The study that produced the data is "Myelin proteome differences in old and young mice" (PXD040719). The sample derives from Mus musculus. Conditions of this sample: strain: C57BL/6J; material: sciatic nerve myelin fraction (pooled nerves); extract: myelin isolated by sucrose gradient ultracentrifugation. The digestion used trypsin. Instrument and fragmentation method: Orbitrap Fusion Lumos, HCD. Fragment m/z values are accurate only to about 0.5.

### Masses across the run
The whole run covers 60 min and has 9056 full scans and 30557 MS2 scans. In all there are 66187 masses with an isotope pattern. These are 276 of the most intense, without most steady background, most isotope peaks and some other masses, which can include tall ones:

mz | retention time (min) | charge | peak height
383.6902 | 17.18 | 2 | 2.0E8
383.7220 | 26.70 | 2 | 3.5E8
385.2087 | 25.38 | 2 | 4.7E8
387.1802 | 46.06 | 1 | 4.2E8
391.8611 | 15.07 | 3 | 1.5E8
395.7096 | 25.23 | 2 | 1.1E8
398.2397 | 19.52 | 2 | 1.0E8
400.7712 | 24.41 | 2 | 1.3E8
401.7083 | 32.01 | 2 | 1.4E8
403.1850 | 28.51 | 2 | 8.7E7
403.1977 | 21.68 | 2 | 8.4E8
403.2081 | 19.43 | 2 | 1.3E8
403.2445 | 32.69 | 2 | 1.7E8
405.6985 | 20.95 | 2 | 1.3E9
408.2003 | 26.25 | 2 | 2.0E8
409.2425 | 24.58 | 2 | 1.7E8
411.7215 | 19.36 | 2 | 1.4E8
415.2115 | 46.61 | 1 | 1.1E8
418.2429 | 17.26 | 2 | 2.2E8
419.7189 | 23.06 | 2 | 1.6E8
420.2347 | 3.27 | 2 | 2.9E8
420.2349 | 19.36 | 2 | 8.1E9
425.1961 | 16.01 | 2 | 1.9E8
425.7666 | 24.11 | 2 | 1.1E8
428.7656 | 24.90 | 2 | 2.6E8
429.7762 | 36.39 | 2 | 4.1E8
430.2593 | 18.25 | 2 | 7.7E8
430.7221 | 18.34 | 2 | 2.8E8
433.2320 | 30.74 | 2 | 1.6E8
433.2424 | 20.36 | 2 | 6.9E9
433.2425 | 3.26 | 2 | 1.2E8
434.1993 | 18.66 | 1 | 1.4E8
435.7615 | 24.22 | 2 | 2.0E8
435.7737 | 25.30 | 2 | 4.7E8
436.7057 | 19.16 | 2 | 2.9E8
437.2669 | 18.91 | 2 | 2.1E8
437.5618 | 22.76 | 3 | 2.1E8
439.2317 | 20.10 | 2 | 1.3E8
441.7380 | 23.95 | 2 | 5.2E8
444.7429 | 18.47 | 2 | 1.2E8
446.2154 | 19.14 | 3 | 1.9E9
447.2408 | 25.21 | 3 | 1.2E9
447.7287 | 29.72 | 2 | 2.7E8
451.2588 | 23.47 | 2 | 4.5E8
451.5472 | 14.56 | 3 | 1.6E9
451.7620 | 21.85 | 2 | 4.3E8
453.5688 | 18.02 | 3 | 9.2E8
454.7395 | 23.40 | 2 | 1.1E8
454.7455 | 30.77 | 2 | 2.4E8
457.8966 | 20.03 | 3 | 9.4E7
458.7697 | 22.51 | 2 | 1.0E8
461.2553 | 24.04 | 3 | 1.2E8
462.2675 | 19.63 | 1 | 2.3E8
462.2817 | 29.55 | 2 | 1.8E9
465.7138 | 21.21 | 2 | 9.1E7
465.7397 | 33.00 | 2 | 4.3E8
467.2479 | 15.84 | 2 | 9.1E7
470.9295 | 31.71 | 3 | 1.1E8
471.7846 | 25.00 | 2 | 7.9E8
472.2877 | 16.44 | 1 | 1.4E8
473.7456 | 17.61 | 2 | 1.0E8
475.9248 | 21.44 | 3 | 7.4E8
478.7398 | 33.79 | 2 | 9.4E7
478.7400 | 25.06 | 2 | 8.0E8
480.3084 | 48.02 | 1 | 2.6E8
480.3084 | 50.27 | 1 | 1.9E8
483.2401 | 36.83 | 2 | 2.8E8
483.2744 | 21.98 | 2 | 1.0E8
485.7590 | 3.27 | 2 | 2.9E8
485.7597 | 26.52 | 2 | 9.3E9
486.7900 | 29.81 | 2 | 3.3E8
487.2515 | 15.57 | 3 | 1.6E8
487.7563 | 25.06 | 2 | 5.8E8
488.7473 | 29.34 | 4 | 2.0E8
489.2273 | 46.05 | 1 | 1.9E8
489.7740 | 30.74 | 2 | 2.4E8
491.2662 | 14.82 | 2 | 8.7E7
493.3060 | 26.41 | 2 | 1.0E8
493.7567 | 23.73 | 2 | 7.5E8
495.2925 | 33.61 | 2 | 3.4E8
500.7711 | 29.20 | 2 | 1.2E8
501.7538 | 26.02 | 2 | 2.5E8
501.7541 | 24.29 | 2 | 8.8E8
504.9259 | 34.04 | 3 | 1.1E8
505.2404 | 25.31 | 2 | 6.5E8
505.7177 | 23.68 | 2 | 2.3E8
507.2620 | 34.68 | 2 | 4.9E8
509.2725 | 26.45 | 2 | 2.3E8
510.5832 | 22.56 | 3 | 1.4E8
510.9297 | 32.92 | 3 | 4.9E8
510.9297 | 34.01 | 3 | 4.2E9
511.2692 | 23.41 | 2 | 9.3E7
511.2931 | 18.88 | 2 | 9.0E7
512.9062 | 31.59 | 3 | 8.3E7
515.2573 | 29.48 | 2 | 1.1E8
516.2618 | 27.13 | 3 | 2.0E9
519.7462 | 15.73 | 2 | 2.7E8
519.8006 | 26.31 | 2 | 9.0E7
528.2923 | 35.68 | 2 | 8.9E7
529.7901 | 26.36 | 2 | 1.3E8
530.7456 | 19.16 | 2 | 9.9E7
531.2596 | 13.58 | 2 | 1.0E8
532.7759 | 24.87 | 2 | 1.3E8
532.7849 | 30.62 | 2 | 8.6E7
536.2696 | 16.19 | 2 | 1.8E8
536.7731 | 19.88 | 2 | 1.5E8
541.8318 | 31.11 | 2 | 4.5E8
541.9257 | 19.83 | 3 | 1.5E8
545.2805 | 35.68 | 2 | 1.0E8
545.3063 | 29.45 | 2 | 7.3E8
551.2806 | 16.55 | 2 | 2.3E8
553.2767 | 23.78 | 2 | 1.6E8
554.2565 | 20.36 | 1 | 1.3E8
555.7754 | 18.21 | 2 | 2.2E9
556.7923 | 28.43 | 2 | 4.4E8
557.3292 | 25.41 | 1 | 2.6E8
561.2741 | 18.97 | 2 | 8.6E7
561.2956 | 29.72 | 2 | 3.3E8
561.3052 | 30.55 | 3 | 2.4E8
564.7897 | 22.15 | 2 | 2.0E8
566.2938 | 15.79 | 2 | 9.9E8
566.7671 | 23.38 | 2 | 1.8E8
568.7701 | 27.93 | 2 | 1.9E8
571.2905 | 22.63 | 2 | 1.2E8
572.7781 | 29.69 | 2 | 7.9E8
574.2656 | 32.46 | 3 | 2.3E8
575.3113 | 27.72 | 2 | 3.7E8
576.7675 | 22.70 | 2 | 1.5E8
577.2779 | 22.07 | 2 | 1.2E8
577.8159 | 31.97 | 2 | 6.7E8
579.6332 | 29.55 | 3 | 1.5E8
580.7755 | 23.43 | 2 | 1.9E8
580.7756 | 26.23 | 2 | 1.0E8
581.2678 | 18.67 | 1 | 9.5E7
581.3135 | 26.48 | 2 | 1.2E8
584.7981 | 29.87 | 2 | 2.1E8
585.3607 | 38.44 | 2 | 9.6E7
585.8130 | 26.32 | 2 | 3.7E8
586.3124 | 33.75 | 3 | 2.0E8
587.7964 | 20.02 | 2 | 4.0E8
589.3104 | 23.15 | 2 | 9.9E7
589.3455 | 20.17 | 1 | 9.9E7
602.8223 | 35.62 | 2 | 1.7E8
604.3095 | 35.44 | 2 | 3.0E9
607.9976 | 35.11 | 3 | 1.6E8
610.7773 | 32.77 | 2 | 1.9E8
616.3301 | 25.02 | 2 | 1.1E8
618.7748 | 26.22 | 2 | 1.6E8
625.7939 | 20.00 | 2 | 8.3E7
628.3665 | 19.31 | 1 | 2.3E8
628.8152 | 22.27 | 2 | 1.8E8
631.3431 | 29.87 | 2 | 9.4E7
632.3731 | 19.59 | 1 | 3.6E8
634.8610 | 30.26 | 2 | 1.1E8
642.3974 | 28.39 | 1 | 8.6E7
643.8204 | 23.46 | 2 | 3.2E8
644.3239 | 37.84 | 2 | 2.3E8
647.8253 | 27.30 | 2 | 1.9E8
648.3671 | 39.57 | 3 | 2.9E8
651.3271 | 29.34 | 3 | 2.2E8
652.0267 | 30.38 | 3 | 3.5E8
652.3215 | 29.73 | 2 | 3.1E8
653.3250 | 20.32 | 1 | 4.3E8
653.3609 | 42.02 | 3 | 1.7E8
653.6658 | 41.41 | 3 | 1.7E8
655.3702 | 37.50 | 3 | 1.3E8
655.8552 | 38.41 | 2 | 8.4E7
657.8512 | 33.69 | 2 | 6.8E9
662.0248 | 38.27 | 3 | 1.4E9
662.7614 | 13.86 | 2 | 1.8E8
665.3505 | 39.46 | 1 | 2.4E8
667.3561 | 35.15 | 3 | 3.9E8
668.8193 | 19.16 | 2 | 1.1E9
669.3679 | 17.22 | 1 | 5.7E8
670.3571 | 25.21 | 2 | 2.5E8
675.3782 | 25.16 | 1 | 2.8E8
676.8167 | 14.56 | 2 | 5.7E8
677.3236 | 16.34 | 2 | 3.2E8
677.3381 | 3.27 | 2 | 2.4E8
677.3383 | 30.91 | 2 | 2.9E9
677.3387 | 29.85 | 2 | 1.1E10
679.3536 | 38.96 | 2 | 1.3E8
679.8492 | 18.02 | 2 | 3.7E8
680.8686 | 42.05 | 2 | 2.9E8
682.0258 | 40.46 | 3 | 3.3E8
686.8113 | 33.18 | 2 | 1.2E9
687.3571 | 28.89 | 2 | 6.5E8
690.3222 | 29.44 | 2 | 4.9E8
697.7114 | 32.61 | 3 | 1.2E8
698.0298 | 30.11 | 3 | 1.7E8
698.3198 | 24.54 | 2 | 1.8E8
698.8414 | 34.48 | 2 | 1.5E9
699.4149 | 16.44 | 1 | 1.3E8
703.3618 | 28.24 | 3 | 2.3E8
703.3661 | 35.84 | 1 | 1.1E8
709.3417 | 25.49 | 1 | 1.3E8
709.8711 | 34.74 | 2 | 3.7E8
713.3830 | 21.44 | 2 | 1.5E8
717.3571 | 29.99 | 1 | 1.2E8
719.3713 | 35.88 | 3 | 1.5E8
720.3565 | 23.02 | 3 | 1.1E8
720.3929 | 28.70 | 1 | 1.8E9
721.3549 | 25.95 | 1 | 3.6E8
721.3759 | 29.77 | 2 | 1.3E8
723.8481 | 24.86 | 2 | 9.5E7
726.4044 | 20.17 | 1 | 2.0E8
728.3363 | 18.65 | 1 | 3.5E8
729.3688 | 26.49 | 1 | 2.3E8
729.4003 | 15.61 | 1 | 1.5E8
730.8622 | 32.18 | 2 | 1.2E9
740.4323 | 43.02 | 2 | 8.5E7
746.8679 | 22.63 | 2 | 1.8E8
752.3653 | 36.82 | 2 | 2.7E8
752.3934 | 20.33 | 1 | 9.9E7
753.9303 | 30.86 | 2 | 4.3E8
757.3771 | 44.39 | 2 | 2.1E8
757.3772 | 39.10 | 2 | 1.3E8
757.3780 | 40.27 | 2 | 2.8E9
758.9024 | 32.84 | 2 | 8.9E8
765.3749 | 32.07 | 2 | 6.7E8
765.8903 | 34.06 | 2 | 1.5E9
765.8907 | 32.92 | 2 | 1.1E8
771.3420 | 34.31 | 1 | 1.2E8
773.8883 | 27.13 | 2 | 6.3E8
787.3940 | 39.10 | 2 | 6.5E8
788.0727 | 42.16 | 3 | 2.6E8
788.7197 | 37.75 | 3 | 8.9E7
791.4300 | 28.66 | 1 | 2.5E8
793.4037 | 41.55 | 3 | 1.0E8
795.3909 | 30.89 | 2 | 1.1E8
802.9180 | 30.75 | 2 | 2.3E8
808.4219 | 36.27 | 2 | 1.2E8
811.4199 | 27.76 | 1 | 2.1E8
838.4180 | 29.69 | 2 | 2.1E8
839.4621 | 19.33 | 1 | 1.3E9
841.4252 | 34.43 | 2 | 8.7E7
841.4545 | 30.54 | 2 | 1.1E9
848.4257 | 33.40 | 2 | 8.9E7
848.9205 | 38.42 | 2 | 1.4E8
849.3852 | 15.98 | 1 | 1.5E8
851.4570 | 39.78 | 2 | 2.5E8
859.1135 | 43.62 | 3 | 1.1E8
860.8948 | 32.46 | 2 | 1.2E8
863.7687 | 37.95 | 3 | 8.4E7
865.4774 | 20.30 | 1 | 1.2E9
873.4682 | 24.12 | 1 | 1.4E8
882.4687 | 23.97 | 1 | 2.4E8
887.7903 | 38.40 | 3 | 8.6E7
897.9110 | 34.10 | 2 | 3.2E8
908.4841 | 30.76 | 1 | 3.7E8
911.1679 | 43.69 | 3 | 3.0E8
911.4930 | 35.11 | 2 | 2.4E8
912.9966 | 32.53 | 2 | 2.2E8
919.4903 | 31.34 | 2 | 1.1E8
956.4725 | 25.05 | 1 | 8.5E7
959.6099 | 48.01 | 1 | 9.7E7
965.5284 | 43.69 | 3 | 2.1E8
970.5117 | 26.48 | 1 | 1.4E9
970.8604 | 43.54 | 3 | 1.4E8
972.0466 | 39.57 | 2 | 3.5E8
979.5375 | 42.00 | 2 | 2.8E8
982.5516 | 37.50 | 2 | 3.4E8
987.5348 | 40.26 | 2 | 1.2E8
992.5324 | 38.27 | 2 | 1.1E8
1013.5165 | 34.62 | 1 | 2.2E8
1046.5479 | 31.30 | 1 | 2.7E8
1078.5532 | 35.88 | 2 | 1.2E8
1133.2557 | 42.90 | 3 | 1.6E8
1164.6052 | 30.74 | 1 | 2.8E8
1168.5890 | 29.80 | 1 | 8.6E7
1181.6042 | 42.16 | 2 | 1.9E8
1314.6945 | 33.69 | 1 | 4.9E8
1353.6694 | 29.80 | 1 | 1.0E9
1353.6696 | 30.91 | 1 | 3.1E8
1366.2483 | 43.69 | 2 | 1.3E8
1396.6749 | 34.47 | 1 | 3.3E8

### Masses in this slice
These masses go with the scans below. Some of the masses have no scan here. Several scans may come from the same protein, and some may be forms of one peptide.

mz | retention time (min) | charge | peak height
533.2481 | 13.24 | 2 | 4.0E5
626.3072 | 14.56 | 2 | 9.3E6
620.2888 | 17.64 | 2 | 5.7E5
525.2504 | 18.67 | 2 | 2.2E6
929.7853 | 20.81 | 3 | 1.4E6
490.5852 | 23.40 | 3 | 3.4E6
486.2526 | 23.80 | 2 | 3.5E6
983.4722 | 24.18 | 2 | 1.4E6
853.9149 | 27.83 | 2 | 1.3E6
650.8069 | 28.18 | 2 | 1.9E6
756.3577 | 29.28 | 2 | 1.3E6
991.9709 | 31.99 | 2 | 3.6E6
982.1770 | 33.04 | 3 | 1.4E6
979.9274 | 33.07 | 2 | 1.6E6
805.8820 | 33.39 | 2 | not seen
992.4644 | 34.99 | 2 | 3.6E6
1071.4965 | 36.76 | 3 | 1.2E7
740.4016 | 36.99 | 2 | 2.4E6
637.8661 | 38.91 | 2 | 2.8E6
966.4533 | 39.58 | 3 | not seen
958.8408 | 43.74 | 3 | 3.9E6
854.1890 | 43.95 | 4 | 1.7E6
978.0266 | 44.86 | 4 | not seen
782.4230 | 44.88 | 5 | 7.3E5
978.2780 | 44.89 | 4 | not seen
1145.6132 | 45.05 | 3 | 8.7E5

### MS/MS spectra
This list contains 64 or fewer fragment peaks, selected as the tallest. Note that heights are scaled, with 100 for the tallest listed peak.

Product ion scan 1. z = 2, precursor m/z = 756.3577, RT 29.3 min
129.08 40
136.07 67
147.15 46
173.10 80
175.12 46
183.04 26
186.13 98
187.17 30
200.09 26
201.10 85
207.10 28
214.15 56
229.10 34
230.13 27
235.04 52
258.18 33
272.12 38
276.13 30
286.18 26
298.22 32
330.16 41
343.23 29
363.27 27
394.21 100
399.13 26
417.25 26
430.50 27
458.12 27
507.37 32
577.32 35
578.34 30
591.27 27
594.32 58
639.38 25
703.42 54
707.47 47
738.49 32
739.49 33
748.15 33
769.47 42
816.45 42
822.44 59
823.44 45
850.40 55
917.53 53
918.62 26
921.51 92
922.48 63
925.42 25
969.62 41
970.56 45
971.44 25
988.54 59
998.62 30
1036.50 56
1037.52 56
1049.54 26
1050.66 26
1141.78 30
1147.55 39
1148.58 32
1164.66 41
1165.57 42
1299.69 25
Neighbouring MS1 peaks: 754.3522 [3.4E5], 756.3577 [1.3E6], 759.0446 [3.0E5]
Peak assignments:
- 129.08: y1-H2O
- 147.15: y1
- 173.10: a2
- 183.04: b2-H2O
- 201.10: b2
- 330.16: b3-H2O
- 394.21: y4
- 458.12: b4-H2O
- 507.37: y5
- 591.27: b5
- 594.32: y6
- 707.47: y7
- 822.44: y8
- 921.51: y9
- 922.48: y9 isotope
- 1036.50: y10
- 1164.66: y11
Ranking:
#1 ISM[Oxidation]QDVDLSLGSCK | 99%

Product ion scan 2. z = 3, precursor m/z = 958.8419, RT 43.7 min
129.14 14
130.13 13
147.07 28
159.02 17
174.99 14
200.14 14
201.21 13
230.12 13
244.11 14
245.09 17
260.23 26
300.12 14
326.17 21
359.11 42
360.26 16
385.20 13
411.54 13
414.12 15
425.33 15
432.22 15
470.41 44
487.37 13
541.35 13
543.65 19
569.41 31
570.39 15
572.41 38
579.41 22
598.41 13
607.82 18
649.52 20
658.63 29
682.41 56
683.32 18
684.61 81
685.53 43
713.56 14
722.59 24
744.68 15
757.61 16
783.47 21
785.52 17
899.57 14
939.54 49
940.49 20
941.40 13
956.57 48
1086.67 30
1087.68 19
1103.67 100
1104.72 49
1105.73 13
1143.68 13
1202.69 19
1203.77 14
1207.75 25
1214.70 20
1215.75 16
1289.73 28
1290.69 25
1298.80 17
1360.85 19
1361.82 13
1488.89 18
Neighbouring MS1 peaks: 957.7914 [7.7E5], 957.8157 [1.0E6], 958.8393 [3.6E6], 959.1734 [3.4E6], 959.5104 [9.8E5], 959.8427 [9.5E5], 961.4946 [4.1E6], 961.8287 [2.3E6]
Peak assignments:
- 129.14: y1-H2O
- 147.07: y1
- 245.09: b2
- 260.23: y2
- 359.11: b3
- 470.41: b9++
- 541.35: a5
- 569.41: b5
- 572.41: b11++
- 682.41: b6
- 683.32: b6 isotope
- 684.61: y6
- 685.53: y6 isotope
- 713.56: b15-H2O++
- 722.59: b15++
- 783.47: b7
- 785.52: y7
- 899.57: y8
- 939.54: b9
- 940.49: b9 isotope
- 956.57: y9
- 1086.67: b10
- 1087.68: b10 isotope
- 1103.67: y10
- 1104.72: y10 isotope
- 1143.68: b11
- 1202.69: y11
- 1203.77: y11 isotope
- 1214.70: b12
- 1215.75: b12 isotope
- 1289.73: y12
- 1290.69: y12 isotope
- 1360.85: y13
- 1361.82: y13 isotope
- 1488.89: y15
Ranking:
#1 PM[Oxidation]NPLITGVFGATAGAASVFGNTPLDVIK | 70%
#2 P[Oxidation]MNPLITGVFGATAGAASVFGNTPLDVIK | 20%
#3 PMNP[Oxidation]LITGVFGATAGAASVFGNTPLDVIK | 5%
The peaks do not settle the modification site.

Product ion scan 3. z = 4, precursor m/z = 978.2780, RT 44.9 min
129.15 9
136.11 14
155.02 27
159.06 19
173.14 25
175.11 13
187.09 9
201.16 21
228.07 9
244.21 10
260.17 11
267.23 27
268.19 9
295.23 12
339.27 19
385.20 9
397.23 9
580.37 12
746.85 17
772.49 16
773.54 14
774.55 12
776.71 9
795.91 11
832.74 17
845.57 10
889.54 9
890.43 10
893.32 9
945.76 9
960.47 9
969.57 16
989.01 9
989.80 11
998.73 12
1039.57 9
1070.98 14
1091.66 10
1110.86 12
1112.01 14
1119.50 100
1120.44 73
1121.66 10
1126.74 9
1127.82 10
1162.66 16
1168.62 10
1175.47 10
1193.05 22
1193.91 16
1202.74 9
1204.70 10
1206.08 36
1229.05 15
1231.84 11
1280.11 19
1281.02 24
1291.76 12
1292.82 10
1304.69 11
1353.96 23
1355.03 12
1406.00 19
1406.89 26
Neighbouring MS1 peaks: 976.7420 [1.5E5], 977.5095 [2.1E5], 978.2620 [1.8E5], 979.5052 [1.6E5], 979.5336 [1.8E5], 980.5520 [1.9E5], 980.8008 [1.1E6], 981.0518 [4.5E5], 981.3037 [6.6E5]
Peak assignments:
- 136.11: Imm-Y
- 159.06: Imm-W
- 175.11: y1
- 201.16: y3++
- 295.23: b2
- 832.74: y13++
- 945.76: y15++
- 989.01: y16++
- 1070.98: y17++
- 1119.50: y18++
- 1193.05: y19++
- 1280.11: y21++
- 1304.69: y10
Ranking:
#1 MYPLKPTWWFCAFPYSLLIFVYDEVRKLIIR via the M+2 peak | 90%

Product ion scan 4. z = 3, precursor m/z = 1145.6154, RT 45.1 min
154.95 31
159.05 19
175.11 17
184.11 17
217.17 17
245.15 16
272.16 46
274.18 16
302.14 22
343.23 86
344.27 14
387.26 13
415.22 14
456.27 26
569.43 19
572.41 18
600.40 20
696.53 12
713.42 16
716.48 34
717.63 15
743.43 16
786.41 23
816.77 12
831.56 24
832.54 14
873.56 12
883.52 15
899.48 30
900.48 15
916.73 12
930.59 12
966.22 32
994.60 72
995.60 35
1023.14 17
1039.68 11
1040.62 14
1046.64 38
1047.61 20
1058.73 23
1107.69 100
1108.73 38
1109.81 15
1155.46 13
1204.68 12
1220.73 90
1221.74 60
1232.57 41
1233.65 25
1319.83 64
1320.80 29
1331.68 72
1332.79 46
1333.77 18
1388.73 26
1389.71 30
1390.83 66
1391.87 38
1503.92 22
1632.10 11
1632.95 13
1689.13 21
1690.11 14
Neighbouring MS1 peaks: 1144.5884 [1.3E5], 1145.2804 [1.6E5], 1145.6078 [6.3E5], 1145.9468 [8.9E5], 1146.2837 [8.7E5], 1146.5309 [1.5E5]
Peak assignments:
- 159.05: Imm-W
- 175.11: y1
- 245.15: b2-NH3
- 272.16: y2
- 343.23: y3
- 456.27: y4
- 569.43: y5
- 600.40: b5
- 716.48: y6
- 717.63: y6 isotope
- 743.43: b12++
- 786.41: b6
- 816.77: y15++
- 831.56: y7
- 832.54: y7 isotope
- 873.56: b14++
- 899.48: b7
- 900.48: b7 isotope
- 930.59: b16++
- 966.22: b17++
- 994.60: y8
- 995.60: y8 isotope
- 1046.64: b8
- 1047.61: b8 isotope
- 1107.69: y9
- 1108.73: y9 isotope
- 1220.73: y10
- 1221.74: y10 isotope
- 1232.57: b9
- 1233.65: b9 isotope
- 1319.83: y11
- 1320.80: y11 isotope
- 1331.68: b10
- 1332.79: b10 isotope
- 1388.73: b11
- 1390.83: y12
- 1391.87: y12 isotope
- 1503.92: y13
- 1632.10: y15
- 1632.95: b13
- 1689.13: y16
- 1690.11: y16 isotope
Ranking:
#1 NFSNHWIFWVGPFIGGALAVLIYDFILAPR via the M+1 peak | 99%

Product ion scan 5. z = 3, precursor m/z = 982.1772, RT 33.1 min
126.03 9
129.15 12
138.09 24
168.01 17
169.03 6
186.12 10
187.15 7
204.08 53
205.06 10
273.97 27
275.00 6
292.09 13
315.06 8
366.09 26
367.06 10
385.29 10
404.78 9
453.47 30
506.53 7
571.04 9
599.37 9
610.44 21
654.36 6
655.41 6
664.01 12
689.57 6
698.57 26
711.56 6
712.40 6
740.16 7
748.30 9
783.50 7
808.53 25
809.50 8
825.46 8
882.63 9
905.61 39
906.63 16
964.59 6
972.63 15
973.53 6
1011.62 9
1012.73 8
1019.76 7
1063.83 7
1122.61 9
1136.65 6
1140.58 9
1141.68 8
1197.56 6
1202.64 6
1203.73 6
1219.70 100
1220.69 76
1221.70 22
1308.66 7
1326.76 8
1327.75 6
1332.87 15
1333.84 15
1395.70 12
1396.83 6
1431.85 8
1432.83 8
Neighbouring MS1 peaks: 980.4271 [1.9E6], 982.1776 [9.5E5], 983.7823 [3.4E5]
Peak assignments:
- 385.29: y3
- 404.78: y8++
- 453.47: y9++
- 506.53: b9++
- 571.04: b10++
- 599.37: b11++
- 610.44: y12++
- 654.36: b6
- 664.01: b12++
- 711.56: y7
- 783.50: b7
- 808.53: y8
- 882.63: b8
- 905.61: y9
- 906.63: y9 isotope
- 1011.62: b9
- 1019.76: y10
- 1122.61: y11
- 1136.65: y22-H2O++
- 1140.58: b10
- 1197.56: b11
- 1202.64: y12-NH3
- 1219.70: y12
- 1220.69: y12 isotope
- 1308.66: b12-H2O
- 1326.76: b12
- 1327.75: b12 isotope
- 1332.87: y13
- 1333.84: y13 isotope
- 1395.70: b13-H2O
- 1396.83: b13-H2O isotope
- 1431.85: y14
- 1432.83: y14 isotope
Ranking:
#1 ETVKPVEVEEGESVVLPCNPPPSAAPLR via the M+1 peak | 99%

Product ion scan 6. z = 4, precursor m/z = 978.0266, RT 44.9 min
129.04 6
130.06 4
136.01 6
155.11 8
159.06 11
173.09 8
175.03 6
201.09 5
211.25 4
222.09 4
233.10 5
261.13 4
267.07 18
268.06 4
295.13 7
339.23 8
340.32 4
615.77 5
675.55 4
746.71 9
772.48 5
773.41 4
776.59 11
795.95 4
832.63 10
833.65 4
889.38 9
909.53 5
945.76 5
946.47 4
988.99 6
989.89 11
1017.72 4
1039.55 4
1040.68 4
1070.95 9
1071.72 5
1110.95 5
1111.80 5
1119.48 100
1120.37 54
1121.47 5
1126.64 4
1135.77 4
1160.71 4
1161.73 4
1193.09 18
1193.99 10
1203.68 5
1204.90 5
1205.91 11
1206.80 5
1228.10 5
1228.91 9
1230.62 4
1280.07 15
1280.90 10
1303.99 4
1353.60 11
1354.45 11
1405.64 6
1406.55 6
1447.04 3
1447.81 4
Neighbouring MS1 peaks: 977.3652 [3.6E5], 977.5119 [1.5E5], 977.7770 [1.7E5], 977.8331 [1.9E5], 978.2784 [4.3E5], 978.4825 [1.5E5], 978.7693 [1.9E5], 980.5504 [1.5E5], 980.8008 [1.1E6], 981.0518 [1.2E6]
Peak assignments:
- 136.01: Imm-Y
- 159.06: Imm-W
- 175.03: y1
- 267.07: a2
- 295.13: b2
- 746.71: y18+++
- 832.63: y13++
- 889.38: y14++
- 945.76: y15++
- 1017.72: b8
- 1070.95: y17++
- 1119.48: y18++
- 1193.09: y19++
- 1203.68: b9
- 1280.07: y21++
- 1353.60: y22++
Ranking:
#1 MYPLKPTWWFCAFPYSLLIFVYDEVRKLIIR via the M+1 peak | 99%

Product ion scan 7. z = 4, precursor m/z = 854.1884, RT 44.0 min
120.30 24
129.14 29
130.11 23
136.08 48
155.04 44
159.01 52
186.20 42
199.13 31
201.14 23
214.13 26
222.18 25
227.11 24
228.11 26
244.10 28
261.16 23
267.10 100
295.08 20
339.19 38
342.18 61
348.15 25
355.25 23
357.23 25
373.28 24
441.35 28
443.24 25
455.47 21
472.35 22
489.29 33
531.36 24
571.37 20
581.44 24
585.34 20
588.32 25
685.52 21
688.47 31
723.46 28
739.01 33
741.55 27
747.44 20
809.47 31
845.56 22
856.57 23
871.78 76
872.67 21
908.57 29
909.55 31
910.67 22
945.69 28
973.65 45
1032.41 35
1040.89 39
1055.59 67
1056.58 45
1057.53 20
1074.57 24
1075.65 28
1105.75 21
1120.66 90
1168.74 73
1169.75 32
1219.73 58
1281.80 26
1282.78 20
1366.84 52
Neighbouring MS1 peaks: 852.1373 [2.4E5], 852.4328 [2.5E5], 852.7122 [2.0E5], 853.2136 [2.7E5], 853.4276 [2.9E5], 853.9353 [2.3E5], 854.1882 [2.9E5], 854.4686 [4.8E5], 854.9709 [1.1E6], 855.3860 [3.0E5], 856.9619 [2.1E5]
Peak assignments:
- 120.30: Imm-F
- 129.14: y1-H2O
- 136.08: Imm-Y
- 159.01: Imm-W
- 267.10: a2
- 295.08: b2
- 531.36: y4
- 581.44: y14+++
- 688.47: y17+++
- 741.55: y12++
- 809.47: y6
- 871.78: y14++
- 908.57: y7
- 1032.41: y17++
- 1055.59: y8
- 1056.58: y8 isotope
- 1105.75: y18++
- 1168.74: y9
- 1169.75: y9 isotope
- 1281.80: y10
- 1282.78: y10 isotope
Ranking:
#1 MYPLKPTWWFCAFPYSLLIFVYDEVRK via the M+1 peak | 90%

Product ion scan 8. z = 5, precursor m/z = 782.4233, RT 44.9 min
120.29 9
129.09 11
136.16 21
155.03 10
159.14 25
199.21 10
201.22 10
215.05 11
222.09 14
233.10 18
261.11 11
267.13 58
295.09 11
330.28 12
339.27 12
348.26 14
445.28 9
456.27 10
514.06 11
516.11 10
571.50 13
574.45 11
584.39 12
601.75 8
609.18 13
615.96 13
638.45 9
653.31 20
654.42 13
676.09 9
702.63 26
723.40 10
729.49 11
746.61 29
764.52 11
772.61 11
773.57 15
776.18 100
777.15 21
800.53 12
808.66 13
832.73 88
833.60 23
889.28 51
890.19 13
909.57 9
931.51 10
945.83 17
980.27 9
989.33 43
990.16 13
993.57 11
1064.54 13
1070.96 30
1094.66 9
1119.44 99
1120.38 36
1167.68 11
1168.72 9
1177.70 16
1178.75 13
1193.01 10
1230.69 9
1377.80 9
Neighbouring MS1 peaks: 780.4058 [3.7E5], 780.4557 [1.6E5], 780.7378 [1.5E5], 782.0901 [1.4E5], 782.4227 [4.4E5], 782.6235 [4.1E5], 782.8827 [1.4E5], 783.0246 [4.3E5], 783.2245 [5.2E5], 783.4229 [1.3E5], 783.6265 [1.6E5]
Peak assignments:
- 120.29: Imm-F
- 136.16: Imm-Y
- 159.14: Imm-W
- 201.22: y3++
- 267.13: a2
- 295.09: b2
- 571.50: y9++
- 676.09: b10++
- 702.63: y11++
- 746.61: y18+++
- 776.18: y12++
- 832.73: y13++
- 889.28: y14++
- 945.83: y15++
- 980.27: y16-H2O++
- 989.33: y16++
- 1070.96: y17++
- 1119.44: y18++
- 1193.01: y19++
Ranking:
#1 MYPLKPTWWFCAFPYSLLIFVYDEVRKLIIR | 99%

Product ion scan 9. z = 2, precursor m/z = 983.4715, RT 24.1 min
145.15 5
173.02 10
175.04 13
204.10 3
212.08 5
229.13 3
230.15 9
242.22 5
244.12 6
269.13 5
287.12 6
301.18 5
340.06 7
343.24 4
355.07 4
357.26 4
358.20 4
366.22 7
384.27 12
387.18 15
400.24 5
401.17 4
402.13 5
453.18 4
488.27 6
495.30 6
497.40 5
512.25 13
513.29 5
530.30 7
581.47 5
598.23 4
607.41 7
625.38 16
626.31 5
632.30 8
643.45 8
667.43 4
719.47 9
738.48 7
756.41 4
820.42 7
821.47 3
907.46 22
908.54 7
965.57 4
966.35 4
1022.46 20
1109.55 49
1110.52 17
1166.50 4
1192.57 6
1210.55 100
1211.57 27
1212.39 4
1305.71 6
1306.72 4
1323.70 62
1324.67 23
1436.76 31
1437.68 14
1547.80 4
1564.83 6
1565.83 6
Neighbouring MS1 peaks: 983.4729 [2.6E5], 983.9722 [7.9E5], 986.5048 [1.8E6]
Peak assignments:
- 145.15: a2
- 173.02: b2
- 175.04: y1
- 244.12: b3
- 301.18: b4
- 384.27: b5-H2O
- 387.18: y3
- 402.13: b5
- 488.27: y4
- 512.25: b6-H2O
- 530.30: b6
- 625.38: b7-H2O
- 632.30: y6
- 643.45: b7
- 719.47: y7
- 738.48: b8-H2O
- 756.41: b8
- 820.42: y8
- 821.47: y8 isotope
- 907.46: y9
- 908.54: y9 isotope
- 1022.46: y10
- 1109.55: y11
- 1110.52: y11 isotope
- 1192.57: y12-H2O
- 1210.55: y12
- 1211.57: y12 isotope
- 1305.71: y13-H2O
- 1323.70: y13
- 1324.67: y13 isotope
- 1436.76: y14
- 1437.68: y14 isotope
- 1547.80: y15-NH3
- 1564.83: y15
- 1565.83: y15 isotope
Ranking:
#1 TAAGTQLLTSDSTSGSTPDR | 99%

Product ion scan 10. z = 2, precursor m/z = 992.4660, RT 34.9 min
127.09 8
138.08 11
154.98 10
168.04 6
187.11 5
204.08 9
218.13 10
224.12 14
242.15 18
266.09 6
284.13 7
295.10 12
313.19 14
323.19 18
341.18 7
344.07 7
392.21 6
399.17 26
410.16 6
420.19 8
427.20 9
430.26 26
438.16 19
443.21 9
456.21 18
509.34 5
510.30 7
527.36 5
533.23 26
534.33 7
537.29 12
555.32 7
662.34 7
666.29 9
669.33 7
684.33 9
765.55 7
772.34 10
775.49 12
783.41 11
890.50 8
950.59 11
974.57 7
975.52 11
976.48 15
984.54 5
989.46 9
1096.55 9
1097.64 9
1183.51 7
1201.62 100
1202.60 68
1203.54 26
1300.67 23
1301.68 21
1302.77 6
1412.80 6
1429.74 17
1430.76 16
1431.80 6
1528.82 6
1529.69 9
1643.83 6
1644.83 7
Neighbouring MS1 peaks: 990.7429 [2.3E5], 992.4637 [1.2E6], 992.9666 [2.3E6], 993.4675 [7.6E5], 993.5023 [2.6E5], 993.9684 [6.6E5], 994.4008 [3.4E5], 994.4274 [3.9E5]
Peak assignments:
- 127.09: a2
- 138.08: b2-NH3
- 154.98: b2
- 218.13: y2
- 224.12: b3-H2O
- 242.15: b3
- 313.19: a4
- 323.19: b4-H2O
- 341.18: b4
- 430.26: y4
- 438.16: b5-H2O
- 456.21: b5
- 527.36: a6
- 533.23: y5
- 534.33: y5 isotope
- 537.29: b6-H2O
- 555.32: b6
- 662.34: y6
- 666.29: b7-H2O
- 684.33: b7
- 765.55: b8-H2O
- 775.49: y7
- 783.41: b8
- 890.50: y8
- 989.46: y9
- 1183.51: y11-H2O
- 1201.62: y11
- 1202.60: y11 isotope
- 1300.67: y12
- 1301.68: y12 isotope
- 1412.80: y13-NH3
- 1429.74: y13
- 1430.76: y13 isotope
- 1528.82: y14
- 1643.83: y15
- 1644.83: y15 isotope
Ranking:
#1 GPSVDVEVPDVDLECPDAK | 99%

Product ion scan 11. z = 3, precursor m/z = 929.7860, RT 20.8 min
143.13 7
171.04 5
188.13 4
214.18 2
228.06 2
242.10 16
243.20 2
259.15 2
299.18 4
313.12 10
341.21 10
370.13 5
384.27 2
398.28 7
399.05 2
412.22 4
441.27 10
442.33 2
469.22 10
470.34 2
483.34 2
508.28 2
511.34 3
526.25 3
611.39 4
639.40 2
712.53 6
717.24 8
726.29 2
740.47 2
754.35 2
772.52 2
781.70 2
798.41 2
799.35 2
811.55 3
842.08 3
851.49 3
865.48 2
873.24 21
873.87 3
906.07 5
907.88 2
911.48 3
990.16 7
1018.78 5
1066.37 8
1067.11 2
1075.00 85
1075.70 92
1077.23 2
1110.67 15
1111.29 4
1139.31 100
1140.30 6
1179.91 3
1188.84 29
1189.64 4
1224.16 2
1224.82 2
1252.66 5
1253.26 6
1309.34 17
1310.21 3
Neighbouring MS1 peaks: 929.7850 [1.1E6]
Peak assignments:
- 143.13: a2
- 171.04: b2
- 313.12: a4
- 341.21: b4
- 412.22: b5
- 469.22: y16-H2O+++
- 511.34: b6
- 712.53: y16++
- 754.35: y8
- 811.55: y9
- 842.08: y19++
- 873.24: y31+++
- 906.07: y21++
- 990.16: y23++
- 1018.78: y24++
- 1075.00: y25++
- 1110.67: y26++
- 1139.31: y27++
- 1188.84: y28++
- 1224.16: y29++
- 1252.66: y30++
- 1309.34: y31++
Ranking:
#1 GIP[Oxidation]GAVGAP[Oxidation]GPAGASGDRGEAGAAGPSGPAGP[Oxidation]R | 30%
#2 GIP[Oxidation]GAVGAP[Oxidation]GPAGASGDRGEAGAAGPSGP[Oxidation]AGPR | 20%
#3 GIP[Oxidation]GAVGAP[Oxidation]GPAGASGDRGEAGAAGP[Oxidation]SGPAGPR | 20%
#4 something unlisted | 30%
The peaks do not settle the modification site.

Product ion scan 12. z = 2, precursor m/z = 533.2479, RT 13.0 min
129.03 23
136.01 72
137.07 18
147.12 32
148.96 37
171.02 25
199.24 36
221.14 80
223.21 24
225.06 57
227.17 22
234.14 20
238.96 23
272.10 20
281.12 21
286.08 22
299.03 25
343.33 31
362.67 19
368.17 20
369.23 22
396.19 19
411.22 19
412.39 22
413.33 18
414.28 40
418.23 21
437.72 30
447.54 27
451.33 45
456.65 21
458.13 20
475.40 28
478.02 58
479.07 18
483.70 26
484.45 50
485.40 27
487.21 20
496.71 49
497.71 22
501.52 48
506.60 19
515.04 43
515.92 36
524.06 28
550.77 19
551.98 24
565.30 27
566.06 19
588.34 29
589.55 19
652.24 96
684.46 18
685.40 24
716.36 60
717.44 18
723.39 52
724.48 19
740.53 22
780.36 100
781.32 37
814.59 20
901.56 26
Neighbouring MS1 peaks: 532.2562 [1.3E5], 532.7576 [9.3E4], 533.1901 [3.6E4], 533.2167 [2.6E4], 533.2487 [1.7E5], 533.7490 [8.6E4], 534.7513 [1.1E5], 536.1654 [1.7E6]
Peak assignments:
- 147.12: y1
- 286.08: b3
- 343.33: b4
- 396.19: b5-H2O
- 414.28: b5
- 565.30: y5
- 588.34: b7
- 652.24: y6
- 685.40: b8
- 723.39: y7
- 724.48: y7 isotope
- 780.36: y8
- 781.32: y8 isotope
Ranking:
#1 GDLGASSPSM[Oxidation]K | 99%

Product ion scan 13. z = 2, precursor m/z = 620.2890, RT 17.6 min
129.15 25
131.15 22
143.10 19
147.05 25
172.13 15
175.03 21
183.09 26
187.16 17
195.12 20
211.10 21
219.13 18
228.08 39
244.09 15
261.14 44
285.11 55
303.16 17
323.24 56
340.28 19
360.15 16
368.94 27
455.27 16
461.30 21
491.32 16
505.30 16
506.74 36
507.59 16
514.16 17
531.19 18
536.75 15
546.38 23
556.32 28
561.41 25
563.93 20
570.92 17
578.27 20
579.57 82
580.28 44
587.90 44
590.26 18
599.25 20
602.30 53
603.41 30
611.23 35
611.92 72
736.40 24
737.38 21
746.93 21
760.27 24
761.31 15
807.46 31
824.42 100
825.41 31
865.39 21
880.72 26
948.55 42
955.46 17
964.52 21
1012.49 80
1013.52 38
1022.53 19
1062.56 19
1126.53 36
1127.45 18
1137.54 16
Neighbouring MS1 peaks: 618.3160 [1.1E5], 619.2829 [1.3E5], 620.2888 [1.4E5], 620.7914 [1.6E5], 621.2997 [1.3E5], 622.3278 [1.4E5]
Peak assignments:
- 129.15: y1-H2O
- 147.05: y1
- 211.10: b2-NH3
- 228.08: b2
- 261.14: y2
- 285.11: b3
- 360.15: y3
- 461.30: y4
- 506.74: y9++
- 563.93: y10++
- 590.26: y5
- 611.23: precursor-H2O++
- 737.38: y6
- 824.42: y7
- 825.41: y7 isotope
- 955.46: y8
- 1012.49: y9
- 1013.52: y9 isotope
- 1126.53: y10
- 1127.45: y10 isotope
Ranking:
#1 INGMSM[Oxidation]ETVNK | 99%

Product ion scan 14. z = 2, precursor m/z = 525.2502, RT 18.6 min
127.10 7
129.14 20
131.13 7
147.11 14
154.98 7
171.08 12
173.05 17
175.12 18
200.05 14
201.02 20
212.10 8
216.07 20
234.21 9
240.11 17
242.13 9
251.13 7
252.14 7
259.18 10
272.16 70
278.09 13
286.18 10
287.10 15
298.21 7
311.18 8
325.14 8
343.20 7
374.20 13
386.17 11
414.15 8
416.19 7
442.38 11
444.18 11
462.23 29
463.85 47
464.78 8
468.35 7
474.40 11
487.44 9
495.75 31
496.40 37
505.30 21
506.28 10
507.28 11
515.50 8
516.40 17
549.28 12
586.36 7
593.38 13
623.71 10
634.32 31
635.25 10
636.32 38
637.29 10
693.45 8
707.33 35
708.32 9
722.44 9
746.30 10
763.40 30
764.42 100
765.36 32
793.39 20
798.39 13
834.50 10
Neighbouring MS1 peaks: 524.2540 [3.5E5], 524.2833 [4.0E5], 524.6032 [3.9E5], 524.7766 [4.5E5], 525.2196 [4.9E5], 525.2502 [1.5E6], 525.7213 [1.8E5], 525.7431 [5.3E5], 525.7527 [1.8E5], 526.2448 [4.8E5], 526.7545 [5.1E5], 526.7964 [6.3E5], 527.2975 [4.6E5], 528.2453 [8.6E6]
Relative to scan 12, this peptide measures about 16.00 Da lighter. The peaks in common include that scan's b3, b4, b5 and y1. Moved by the same mass: scan 12's y5 to 549.28, y6 to 636.32, y7 to 707.33, y8 to 764.42.
Peak assignments:
- 129.14: y1-H2O
- 147.11: y1
- 154.98: b2-H2O
- 173.05: b2
- 278.09: y2
- 286.18: b3
- 325.14: b4-H2O
- 343.20: b4
- 386.17: a5
- 414.15: b5
- 444.18: y4-H2O
- 462.23: y4
- 516.40: precursor-H2O++
- 549.28: y5
- 636.32: y6
- 637.29: y6 isotope
- 707.33: y7
- 708.32: y7 isotope
- 764.42: y8
- 765.36: y8 isotope
Ranking:
#1 GDLGASSPSMK | 99%

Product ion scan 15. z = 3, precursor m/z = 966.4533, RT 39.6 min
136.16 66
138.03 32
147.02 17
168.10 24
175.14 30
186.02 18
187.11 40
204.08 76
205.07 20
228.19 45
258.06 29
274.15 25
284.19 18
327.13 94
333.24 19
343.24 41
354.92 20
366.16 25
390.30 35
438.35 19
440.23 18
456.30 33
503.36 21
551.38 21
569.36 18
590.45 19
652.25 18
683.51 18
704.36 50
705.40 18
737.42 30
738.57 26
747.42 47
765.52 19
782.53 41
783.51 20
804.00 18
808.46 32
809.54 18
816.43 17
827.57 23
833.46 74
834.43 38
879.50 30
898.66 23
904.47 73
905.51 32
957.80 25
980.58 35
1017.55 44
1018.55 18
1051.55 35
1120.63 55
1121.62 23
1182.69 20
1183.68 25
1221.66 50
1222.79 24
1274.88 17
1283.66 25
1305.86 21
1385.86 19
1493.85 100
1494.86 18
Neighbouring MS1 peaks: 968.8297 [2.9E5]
Peak assignments:
- 136.16: Imm-Y
- 175.14: y1
- 187.11: a2
- 228.19: y2-H2O
- 333.24: y3
- 343.24: b3
- 390.30: y4
- 438.35: b4-H2O
- 456.30: b4
- 503.36: y5
- 551.38: b5-H2O
- 569.36: b5
- 590.45: y6
- 683.51: b6
- 704.36: y7
- 705.40: y7 isotope
- 765.52: b7-NH3
- 782.53: b7
- 783.51: b7 isotope
- 816.43: y8-NH3
- 833.46: y8
- 834.43: y8 isotope
- 904.47: y9
- 905.51: y9 isotope
- 1017.55: y10
- 1018.55: y10 isotope
- 1120.63: y11
- 1121.62: y11 isotope
- 1221.66: y12
- 1222.79: y12 isotope
Ranking:
#1 TLQLLNVGEEDDGEYTCLAENSLGSAR | 99%

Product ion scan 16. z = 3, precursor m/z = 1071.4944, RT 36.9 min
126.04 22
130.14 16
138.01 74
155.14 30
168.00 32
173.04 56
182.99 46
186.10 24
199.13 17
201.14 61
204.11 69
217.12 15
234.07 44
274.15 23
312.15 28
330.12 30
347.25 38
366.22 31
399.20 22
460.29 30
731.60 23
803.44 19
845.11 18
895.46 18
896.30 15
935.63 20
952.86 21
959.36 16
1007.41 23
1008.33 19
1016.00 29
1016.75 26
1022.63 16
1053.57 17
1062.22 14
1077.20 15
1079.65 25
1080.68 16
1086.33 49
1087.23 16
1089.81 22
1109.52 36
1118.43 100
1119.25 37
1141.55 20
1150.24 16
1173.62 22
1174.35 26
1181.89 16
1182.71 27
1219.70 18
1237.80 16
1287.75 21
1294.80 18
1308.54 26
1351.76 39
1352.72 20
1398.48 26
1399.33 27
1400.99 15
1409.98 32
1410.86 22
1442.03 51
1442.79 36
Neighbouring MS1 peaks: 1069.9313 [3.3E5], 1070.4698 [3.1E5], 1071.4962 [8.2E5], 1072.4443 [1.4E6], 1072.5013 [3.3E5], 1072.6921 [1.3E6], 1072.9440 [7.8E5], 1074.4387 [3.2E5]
Peak assignments: none made
Ranking: not identified

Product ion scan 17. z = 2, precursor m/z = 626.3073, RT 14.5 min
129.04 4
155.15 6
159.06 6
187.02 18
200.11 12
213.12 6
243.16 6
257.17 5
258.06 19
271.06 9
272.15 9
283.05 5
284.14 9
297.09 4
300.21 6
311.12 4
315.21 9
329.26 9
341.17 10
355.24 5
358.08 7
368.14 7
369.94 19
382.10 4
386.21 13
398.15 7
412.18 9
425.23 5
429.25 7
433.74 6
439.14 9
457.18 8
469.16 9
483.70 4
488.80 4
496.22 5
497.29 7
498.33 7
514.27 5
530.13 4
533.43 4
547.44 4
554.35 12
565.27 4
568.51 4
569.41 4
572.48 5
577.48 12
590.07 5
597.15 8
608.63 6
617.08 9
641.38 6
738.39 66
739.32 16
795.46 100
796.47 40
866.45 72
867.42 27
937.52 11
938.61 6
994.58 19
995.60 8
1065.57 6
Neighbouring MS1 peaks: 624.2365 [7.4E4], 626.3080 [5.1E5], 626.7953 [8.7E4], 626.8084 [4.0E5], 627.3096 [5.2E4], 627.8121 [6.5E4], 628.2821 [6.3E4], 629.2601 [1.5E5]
Peak assignments:
- 159.06: a2
- 187.02: b2
- 258.06: b3
- 297.09: b4-H2O
- 315.21: b4
- 329.26: y3
- 368.14: b5-H2O
- 369.94: y8++
- 386.21: b5
- 429.25: a6
- 433.74: y10++
- 439.14: b6-H2O
- 457.18: b6
- 469.16: y11++
- 496.22: b7-H2O
- 497.29: y5
- 514.27: b7
- 533.43: y13++
- 554.35: y6
- 641.38: y7
- 738.39: y8
- 739.32: y8 isotope
- 795.46: y9
- 796.47: y9 isotope
- 866.45: y10
- 867.42: y10 isotope
- 937.52: y11
- 938.61: y11 isotope
- 994.58: y12
- 995.60: y12 isotope
- 1065.57: y13
Ranking:
#1 GEAGAAGPSGPAGPR | 99%

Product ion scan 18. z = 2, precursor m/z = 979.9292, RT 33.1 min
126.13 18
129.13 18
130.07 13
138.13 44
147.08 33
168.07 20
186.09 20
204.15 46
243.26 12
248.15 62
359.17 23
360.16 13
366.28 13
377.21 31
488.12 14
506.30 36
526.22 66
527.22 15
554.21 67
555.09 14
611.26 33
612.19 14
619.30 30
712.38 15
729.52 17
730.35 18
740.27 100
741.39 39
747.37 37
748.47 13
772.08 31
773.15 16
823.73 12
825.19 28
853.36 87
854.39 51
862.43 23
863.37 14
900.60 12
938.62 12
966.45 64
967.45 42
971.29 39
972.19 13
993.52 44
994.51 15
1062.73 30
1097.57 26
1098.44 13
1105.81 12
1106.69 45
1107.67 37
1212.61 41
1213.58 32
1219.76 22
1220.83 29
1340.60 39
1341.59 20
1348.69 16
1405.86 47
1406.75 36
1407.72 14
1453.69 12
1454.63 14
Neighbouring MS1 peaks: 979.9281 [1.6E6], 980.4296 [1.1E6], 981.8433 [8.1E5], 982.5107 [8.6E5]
Peak assignments:
- 129.13: y1-H2O
- 147.08: y1
- 248.15: y2
- 359.17: y3-H2O
- 377.21: y3
- 506.30: y4
- 526.22: a5
- 554.21: b5
- 555.09: b5 isotope
- 611.26: b6
- 612.19: b6 isotope
- 619.30: y5
- 712.38: a7
- 729.52: y6-H2O
- 730.35: y6-NH3
- 740.27: b7
- 741.39: b7 isotope
- 747.37: y6
- 748.47: y6 isotope
- 772.08: y13++
- 823.73: y14++
- 853.36: b8
- 854.39: b8 isotope
- 862.43: y7
- 863.37: y7 isotope
- 966.45: b9
- 967.45: b9 isotope
- 971.29: precursor-H2O++
- 993.52: y8
- 994.51: y8 isotope
- 1097.57: b10
- 1098.44: b10 isotope
- 1106.69: y9
- 1107.67: y9 isotope
- 1212.61: b11
- 1213.58: b11 isotope
- 1219.76: y10
- 1340.60: b12
- 1341.59: b12 isotope
- 1348.69: y11
- 1405.86: y12
- 1406.75: y12 isotope
- 1453.69: b13
Ranking:
#1 [Gln->pyro-Glu]-QSDCHGEIIMDQLEETK | 99%

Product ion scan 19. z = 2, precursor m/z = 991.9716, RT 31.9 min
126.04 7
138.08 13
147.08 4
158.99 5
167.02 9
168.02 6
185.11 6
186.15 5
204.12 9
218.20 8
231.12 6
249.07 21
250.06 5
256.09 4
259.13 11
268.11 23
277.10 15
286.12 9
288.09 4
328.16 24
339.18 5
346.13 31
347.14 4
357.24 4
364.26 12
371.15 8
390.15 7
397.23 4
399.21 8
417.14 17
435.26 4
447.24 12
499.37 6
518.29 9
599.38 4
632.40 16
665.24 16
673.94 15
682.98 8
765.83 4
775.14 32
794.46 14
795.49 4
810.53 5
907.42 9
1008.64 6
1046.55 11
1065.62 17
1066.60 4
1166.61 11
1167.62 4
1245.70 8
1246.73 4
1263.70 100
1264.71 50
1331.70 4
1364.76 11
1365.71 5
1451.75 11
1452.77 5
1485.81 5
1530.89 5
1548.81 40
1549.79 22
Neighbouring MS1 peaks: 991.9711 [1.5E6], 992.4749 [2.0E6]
Peak assignments:
- 147.08: y1
- 218.20: y2
- 249.07: a2
- 259.13: b2-H2O
- 277.10: b2
- 346.13: b3-H2O
- 364.26: b3
- 390.15: y4
- 417.14: b4-H2O
- 435.26: b4
- 447.24: y5
- 518.29: y6
- 632.40: y13++
- 665.24: y7
- 673.94: y14-H2O++
- 682.98: y14++
- 775.14: y16++
- 794.46: y8
- 795.49: y8 isotope
- 810.53: y17++
- 907.42: y9
- 1008.64: y10
- 1065.62: y11
- 1066.60: y11 isotope
- 1166.61: y12
- 1167.62: y12 isotope
- 1245.70: y13-H2O
- 1263.70: y13
- 1264.71: y13 isotope
- 1364.76: y14
- 1365.71: y14 isotope
- 1451.75: y15
- 1452.77: y15 isotope
- 1530.89: y16-H2O
- 1548.81: y16
- 1549.79: y16 isotope
Ranking:
#1 EFSAPSTPTGTLEFAGGDAK | 99%

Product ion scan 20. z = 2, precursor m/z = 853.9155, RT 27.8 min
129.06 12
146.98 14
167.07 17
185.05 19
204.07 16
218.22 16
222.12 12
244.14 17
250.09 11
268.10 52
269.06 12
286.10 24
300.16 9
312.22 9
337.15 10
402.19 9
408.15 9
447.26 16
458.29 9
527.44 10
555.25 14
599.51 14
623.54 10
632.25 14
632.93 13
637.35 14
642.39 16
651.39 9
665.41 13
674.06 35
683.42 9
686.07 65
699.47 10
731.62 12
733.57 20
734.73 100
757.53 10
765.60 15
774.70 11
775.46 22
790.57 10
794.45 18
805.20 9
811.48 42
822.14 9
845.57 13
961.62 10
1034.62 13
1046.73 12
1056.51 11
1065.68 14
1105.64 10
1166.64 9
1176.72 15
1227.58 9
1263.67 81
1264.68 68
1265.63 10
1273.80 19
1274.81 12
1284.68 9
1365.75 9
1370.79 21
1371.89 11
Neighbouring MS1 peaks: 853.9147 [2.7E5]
Against scan 19, the neutral mass is about 276.11 Da lighter. Shared peaks include scan 19's y2, y5, y7, y8, y11, y12 and y13.
Peak assignments:
- 129.06: y1-H2O
- 218.22: y2
- 447.26: y5
- 642.39: b7
- 665.41: y7
- 674.06: y14-H2O++
- 699.47: b8
- 794.45: y8
- 1065.68: y11
- 1166.64: y12
- 1263.67: y13
- 1264.68: y13 isotope
Ranking:
#1 SAPSTPTGTLEFAGGDAK | 99%

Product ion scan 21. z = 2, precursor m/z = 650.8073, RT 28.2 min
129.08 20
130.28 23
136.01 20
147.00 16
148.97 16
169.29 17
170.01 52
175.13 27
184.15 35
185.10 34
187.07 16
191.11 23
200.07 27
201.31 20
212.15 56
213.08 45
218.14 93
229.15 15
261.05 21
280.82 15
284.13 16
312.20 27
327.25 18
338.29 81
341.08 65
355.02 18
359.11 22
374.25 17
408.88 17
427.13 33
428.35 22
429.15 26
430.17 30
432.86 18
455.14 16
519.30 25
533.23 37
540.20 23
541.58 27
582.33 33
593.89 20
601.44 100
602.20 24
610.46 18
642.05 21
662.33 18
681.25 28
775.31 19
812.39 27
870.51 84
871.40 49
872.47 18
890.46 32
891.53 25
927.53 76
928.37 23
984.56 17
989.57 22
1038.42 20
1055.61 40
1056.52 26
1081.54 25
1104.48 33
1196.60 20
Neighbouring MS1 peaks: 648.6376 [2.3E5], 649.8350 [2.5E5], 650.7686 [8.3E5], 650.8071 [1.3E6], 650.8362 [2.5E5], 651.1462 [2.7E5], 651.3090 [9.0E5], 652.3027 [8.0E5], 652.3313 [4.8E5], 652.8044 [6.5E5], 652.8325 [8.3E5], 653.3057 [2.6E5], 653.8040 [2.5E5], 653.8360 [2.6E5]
Against scan 10, the neutral mass is about 683.32 Da lighter. Recurring here: that scan's y2, y4, y5, y6, y7, y8 and y9.
Peak assignments:
- 129.08: y1-H2O
- 147.00: y1
- 200.07: y2-H2O
- 218.14: y2
- 284.13: a3
- 312.20: b3
- 430.17: y4
- 533.23: y5
- 601.44: y11++
- 642.05: precursor-H2O++
- 662.33: y6
- 775.31: y7
- 890.46: y8
- 989.57: y9
- 1104.48: y10
Ranking:
#1 VPDVDLECPDAK | 99%

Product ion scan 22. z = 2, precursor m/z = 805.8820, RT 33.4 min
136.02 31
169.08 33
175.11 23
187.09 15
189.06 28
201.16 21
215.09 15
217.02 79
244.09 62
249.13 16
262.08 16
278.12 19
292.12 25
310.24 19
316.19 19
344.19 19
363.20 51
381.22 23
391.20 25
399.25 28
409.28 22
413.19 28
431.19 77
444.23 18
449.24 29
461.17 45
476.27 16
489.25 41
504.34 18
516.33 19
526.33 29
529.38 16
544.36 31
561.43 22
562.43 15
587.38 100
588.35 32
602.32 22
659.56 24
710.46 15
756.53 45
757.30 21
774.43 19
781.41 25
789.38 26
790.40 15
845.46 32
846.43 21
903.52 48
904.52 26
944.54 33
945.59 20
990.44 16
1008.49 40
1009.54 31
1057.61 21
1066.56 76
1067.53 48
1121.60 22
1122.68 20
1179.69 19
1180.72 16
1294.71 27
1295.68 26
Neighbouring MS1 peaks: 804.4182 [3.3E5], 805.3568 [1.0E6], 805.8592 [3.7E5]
Peak assignments:
- 136.02: Imm-Y
- 175.11: y1
- 189.06: a2
- 217.02: b2
- 278.12: y2
- 316.19: b3
- 413.19: b4-H2O
- 431.19: b4
- 516.33: a5
- 526.33: b5-H2O
- 544.36: b5
- 587.38: y5
- 588.35: y5 isotope
- 789.38: y7
- 790.40: y7 isotope
- 903.52: y8
- 904.52: y8 isotope
- 1066.56: y9
- 1067.53: y9 isotope
- 1179.69: y10
- 1180.72: y10 isotope
- 1294.71: y11
- 1295.68: y11 isotope
Ranking:
#1 SEVDLYNSDPLVCR via the M+1 peak | 99%

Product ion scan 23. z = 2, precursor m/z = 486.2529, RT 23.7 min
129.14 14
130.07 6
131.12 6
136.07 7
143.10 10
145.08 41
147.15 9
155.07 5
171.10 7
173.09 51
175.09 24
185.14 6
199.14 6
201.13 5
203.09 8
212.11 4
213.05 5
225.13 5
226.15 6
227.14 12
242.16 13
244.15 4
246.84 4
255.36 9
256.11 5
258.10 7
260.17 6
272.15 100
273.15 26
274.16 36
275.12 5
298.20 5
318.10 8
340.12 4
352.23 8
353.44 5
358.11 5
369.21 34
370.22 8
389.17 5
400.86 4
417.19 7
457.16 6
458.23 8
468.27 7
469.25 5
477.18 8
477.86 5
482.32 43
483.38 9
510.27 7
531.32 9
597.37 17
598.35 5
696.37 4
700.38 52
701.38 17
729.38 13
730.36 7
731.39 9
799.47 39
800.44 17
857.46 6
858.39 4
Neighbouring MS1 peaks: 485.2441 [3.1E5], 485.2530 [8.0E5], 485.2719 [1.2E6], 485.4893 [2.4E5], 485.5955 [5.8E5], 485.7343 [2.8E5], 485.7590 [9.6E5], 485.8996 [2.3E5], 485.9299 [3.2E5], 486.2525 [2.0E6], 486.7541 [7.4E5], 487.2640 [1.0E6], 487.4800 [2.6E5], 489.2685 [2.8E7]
Peak assignments:
- 145.08: a2
- 155.07: b2-H2O
- 173.09: b2
- 175.09: y1
- 242.16: y4++
- 244.15: a3
- 272.15: y2 or b3
- 352.23: y3-NH3
- 369.21: y3
- 370.22: y3 isotope
- 482.32: y4
- 483.38: y4 isotope
- 597.37: y5
- 598.35: y5 isotope
- 700.38: y6
- 701.38: y6 isotope
- 799.47: y7
- 800.44: y7 isotope
Ranking:
#1 TAVCDIPPR | 99%

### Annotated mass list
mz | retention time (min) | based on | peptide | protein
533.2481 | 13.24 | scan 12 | GDLGASSPSM[Oxidation]K | Ahnak
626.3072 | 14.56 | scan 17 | GEAGAAGPSGPAGPR | Col1a2
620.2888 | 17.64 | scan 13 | INGMSM[Oxidation]ETVNK | L1cam
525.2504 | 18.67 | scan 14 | GDLGASSPSMK | Ahnak
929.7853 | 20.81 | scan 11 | GIP[Oxidation]GAVGAP[Oxidation]GPAGASGDRGEAGAAGPSGPAGP[Oxidation]R (only a guess) | Col1a2, if the peptide is right
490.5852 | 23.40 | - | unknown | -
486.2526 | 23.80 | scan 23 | TAVCDIPPR | Tubb2a (or a close relative)
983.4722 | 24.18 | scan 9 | TAAGTQLLTSDSTSGSTPDR | Susd2
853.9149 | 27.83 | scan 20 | SAPSTPTGTLEFAGGDAK | Ahnak
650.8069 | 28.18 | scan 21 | VPDVDLECPDAK | Ahnak
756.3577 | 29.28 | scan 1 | ISM[Oxidation]QDVDLSLGSCK | Ahnak
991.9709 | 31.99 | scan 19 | EFSAPSTPTGTLEFAGGDAK | Ahnak
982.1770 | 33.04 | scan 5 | ETVKPVEVEEGESVVLPCNPPPSAAPLR via the M+1 peak | a variant or close relative of L1cam
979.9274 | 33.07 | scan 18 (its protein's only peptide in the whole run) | [Gln->pyro-Glu]-QSDCHGEIIMDQLEETK | Cd59a (rests on one peptide)
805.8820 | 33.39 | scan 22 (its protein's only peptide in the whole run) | SEVDLYNSDPLVCR via the M+1 peak | Mgll (rests on one peptide)
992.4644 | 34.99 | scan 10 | GPSVDVEVPDVDLECPDAK | Ahnak
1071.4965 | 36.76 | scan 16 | unknown | -
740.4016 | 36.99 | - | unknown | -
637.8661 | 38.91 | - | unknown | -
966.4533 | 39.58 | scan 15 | TLQLLNVGEEDDGEYTCLAENSLGSAR | L1cam
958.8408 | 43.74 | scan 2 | PM[Oxidation]NPLITGVFGATAGAASVFGNTPLDVIK (site uncertain) | Slc25a1
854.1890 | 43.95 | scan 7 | MYPLKPTWWFCAFPYSLLIFVYDEVRK via the M+1 peak | Atp1a1
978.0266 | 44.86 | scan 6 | MYPLKPTWWFCAFPYSLLIFVYDEVRKLIIR via the M+1 peak | Atp1a1
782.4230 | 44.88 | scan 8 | MYPLKPTWWFCAFPYSLLIFVYDEVRKLIIR | Atp1a1
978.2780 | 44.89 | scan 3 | MYPLKPTWWFCAFPYSLLIFVYDEVRKLIIR via the M+2 peak | Atp1a1
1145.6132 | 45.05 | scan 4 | NFSNHWIFWVGPFIGGALAVLIYDFILAPR via the M+1 peak | Aqp1

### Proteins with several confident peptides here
- Scans 1, 10, 12, 14, 19, 20 and 21: 6 peptides of AHNAK nucleoprotein (Ahnak, E9Q616). These scans cover residues 506-519, 1938-1949, 1998-2016, 5093-5103 and 5561-5580 of its 5656 residues.
- Scans 3, 6, 7 and 8: 2 peptides of Sodium/potassium-transporting ATPase subunit alpha-1 (Atp1a1, Q8VDN2). These scans cover residues 980-1010 of its 1023 residues.
- Scans 5, 13 and 15: 3 peptides of Neural cell adhesion molecule L1 (L1cam, P11627) or of its close relatives.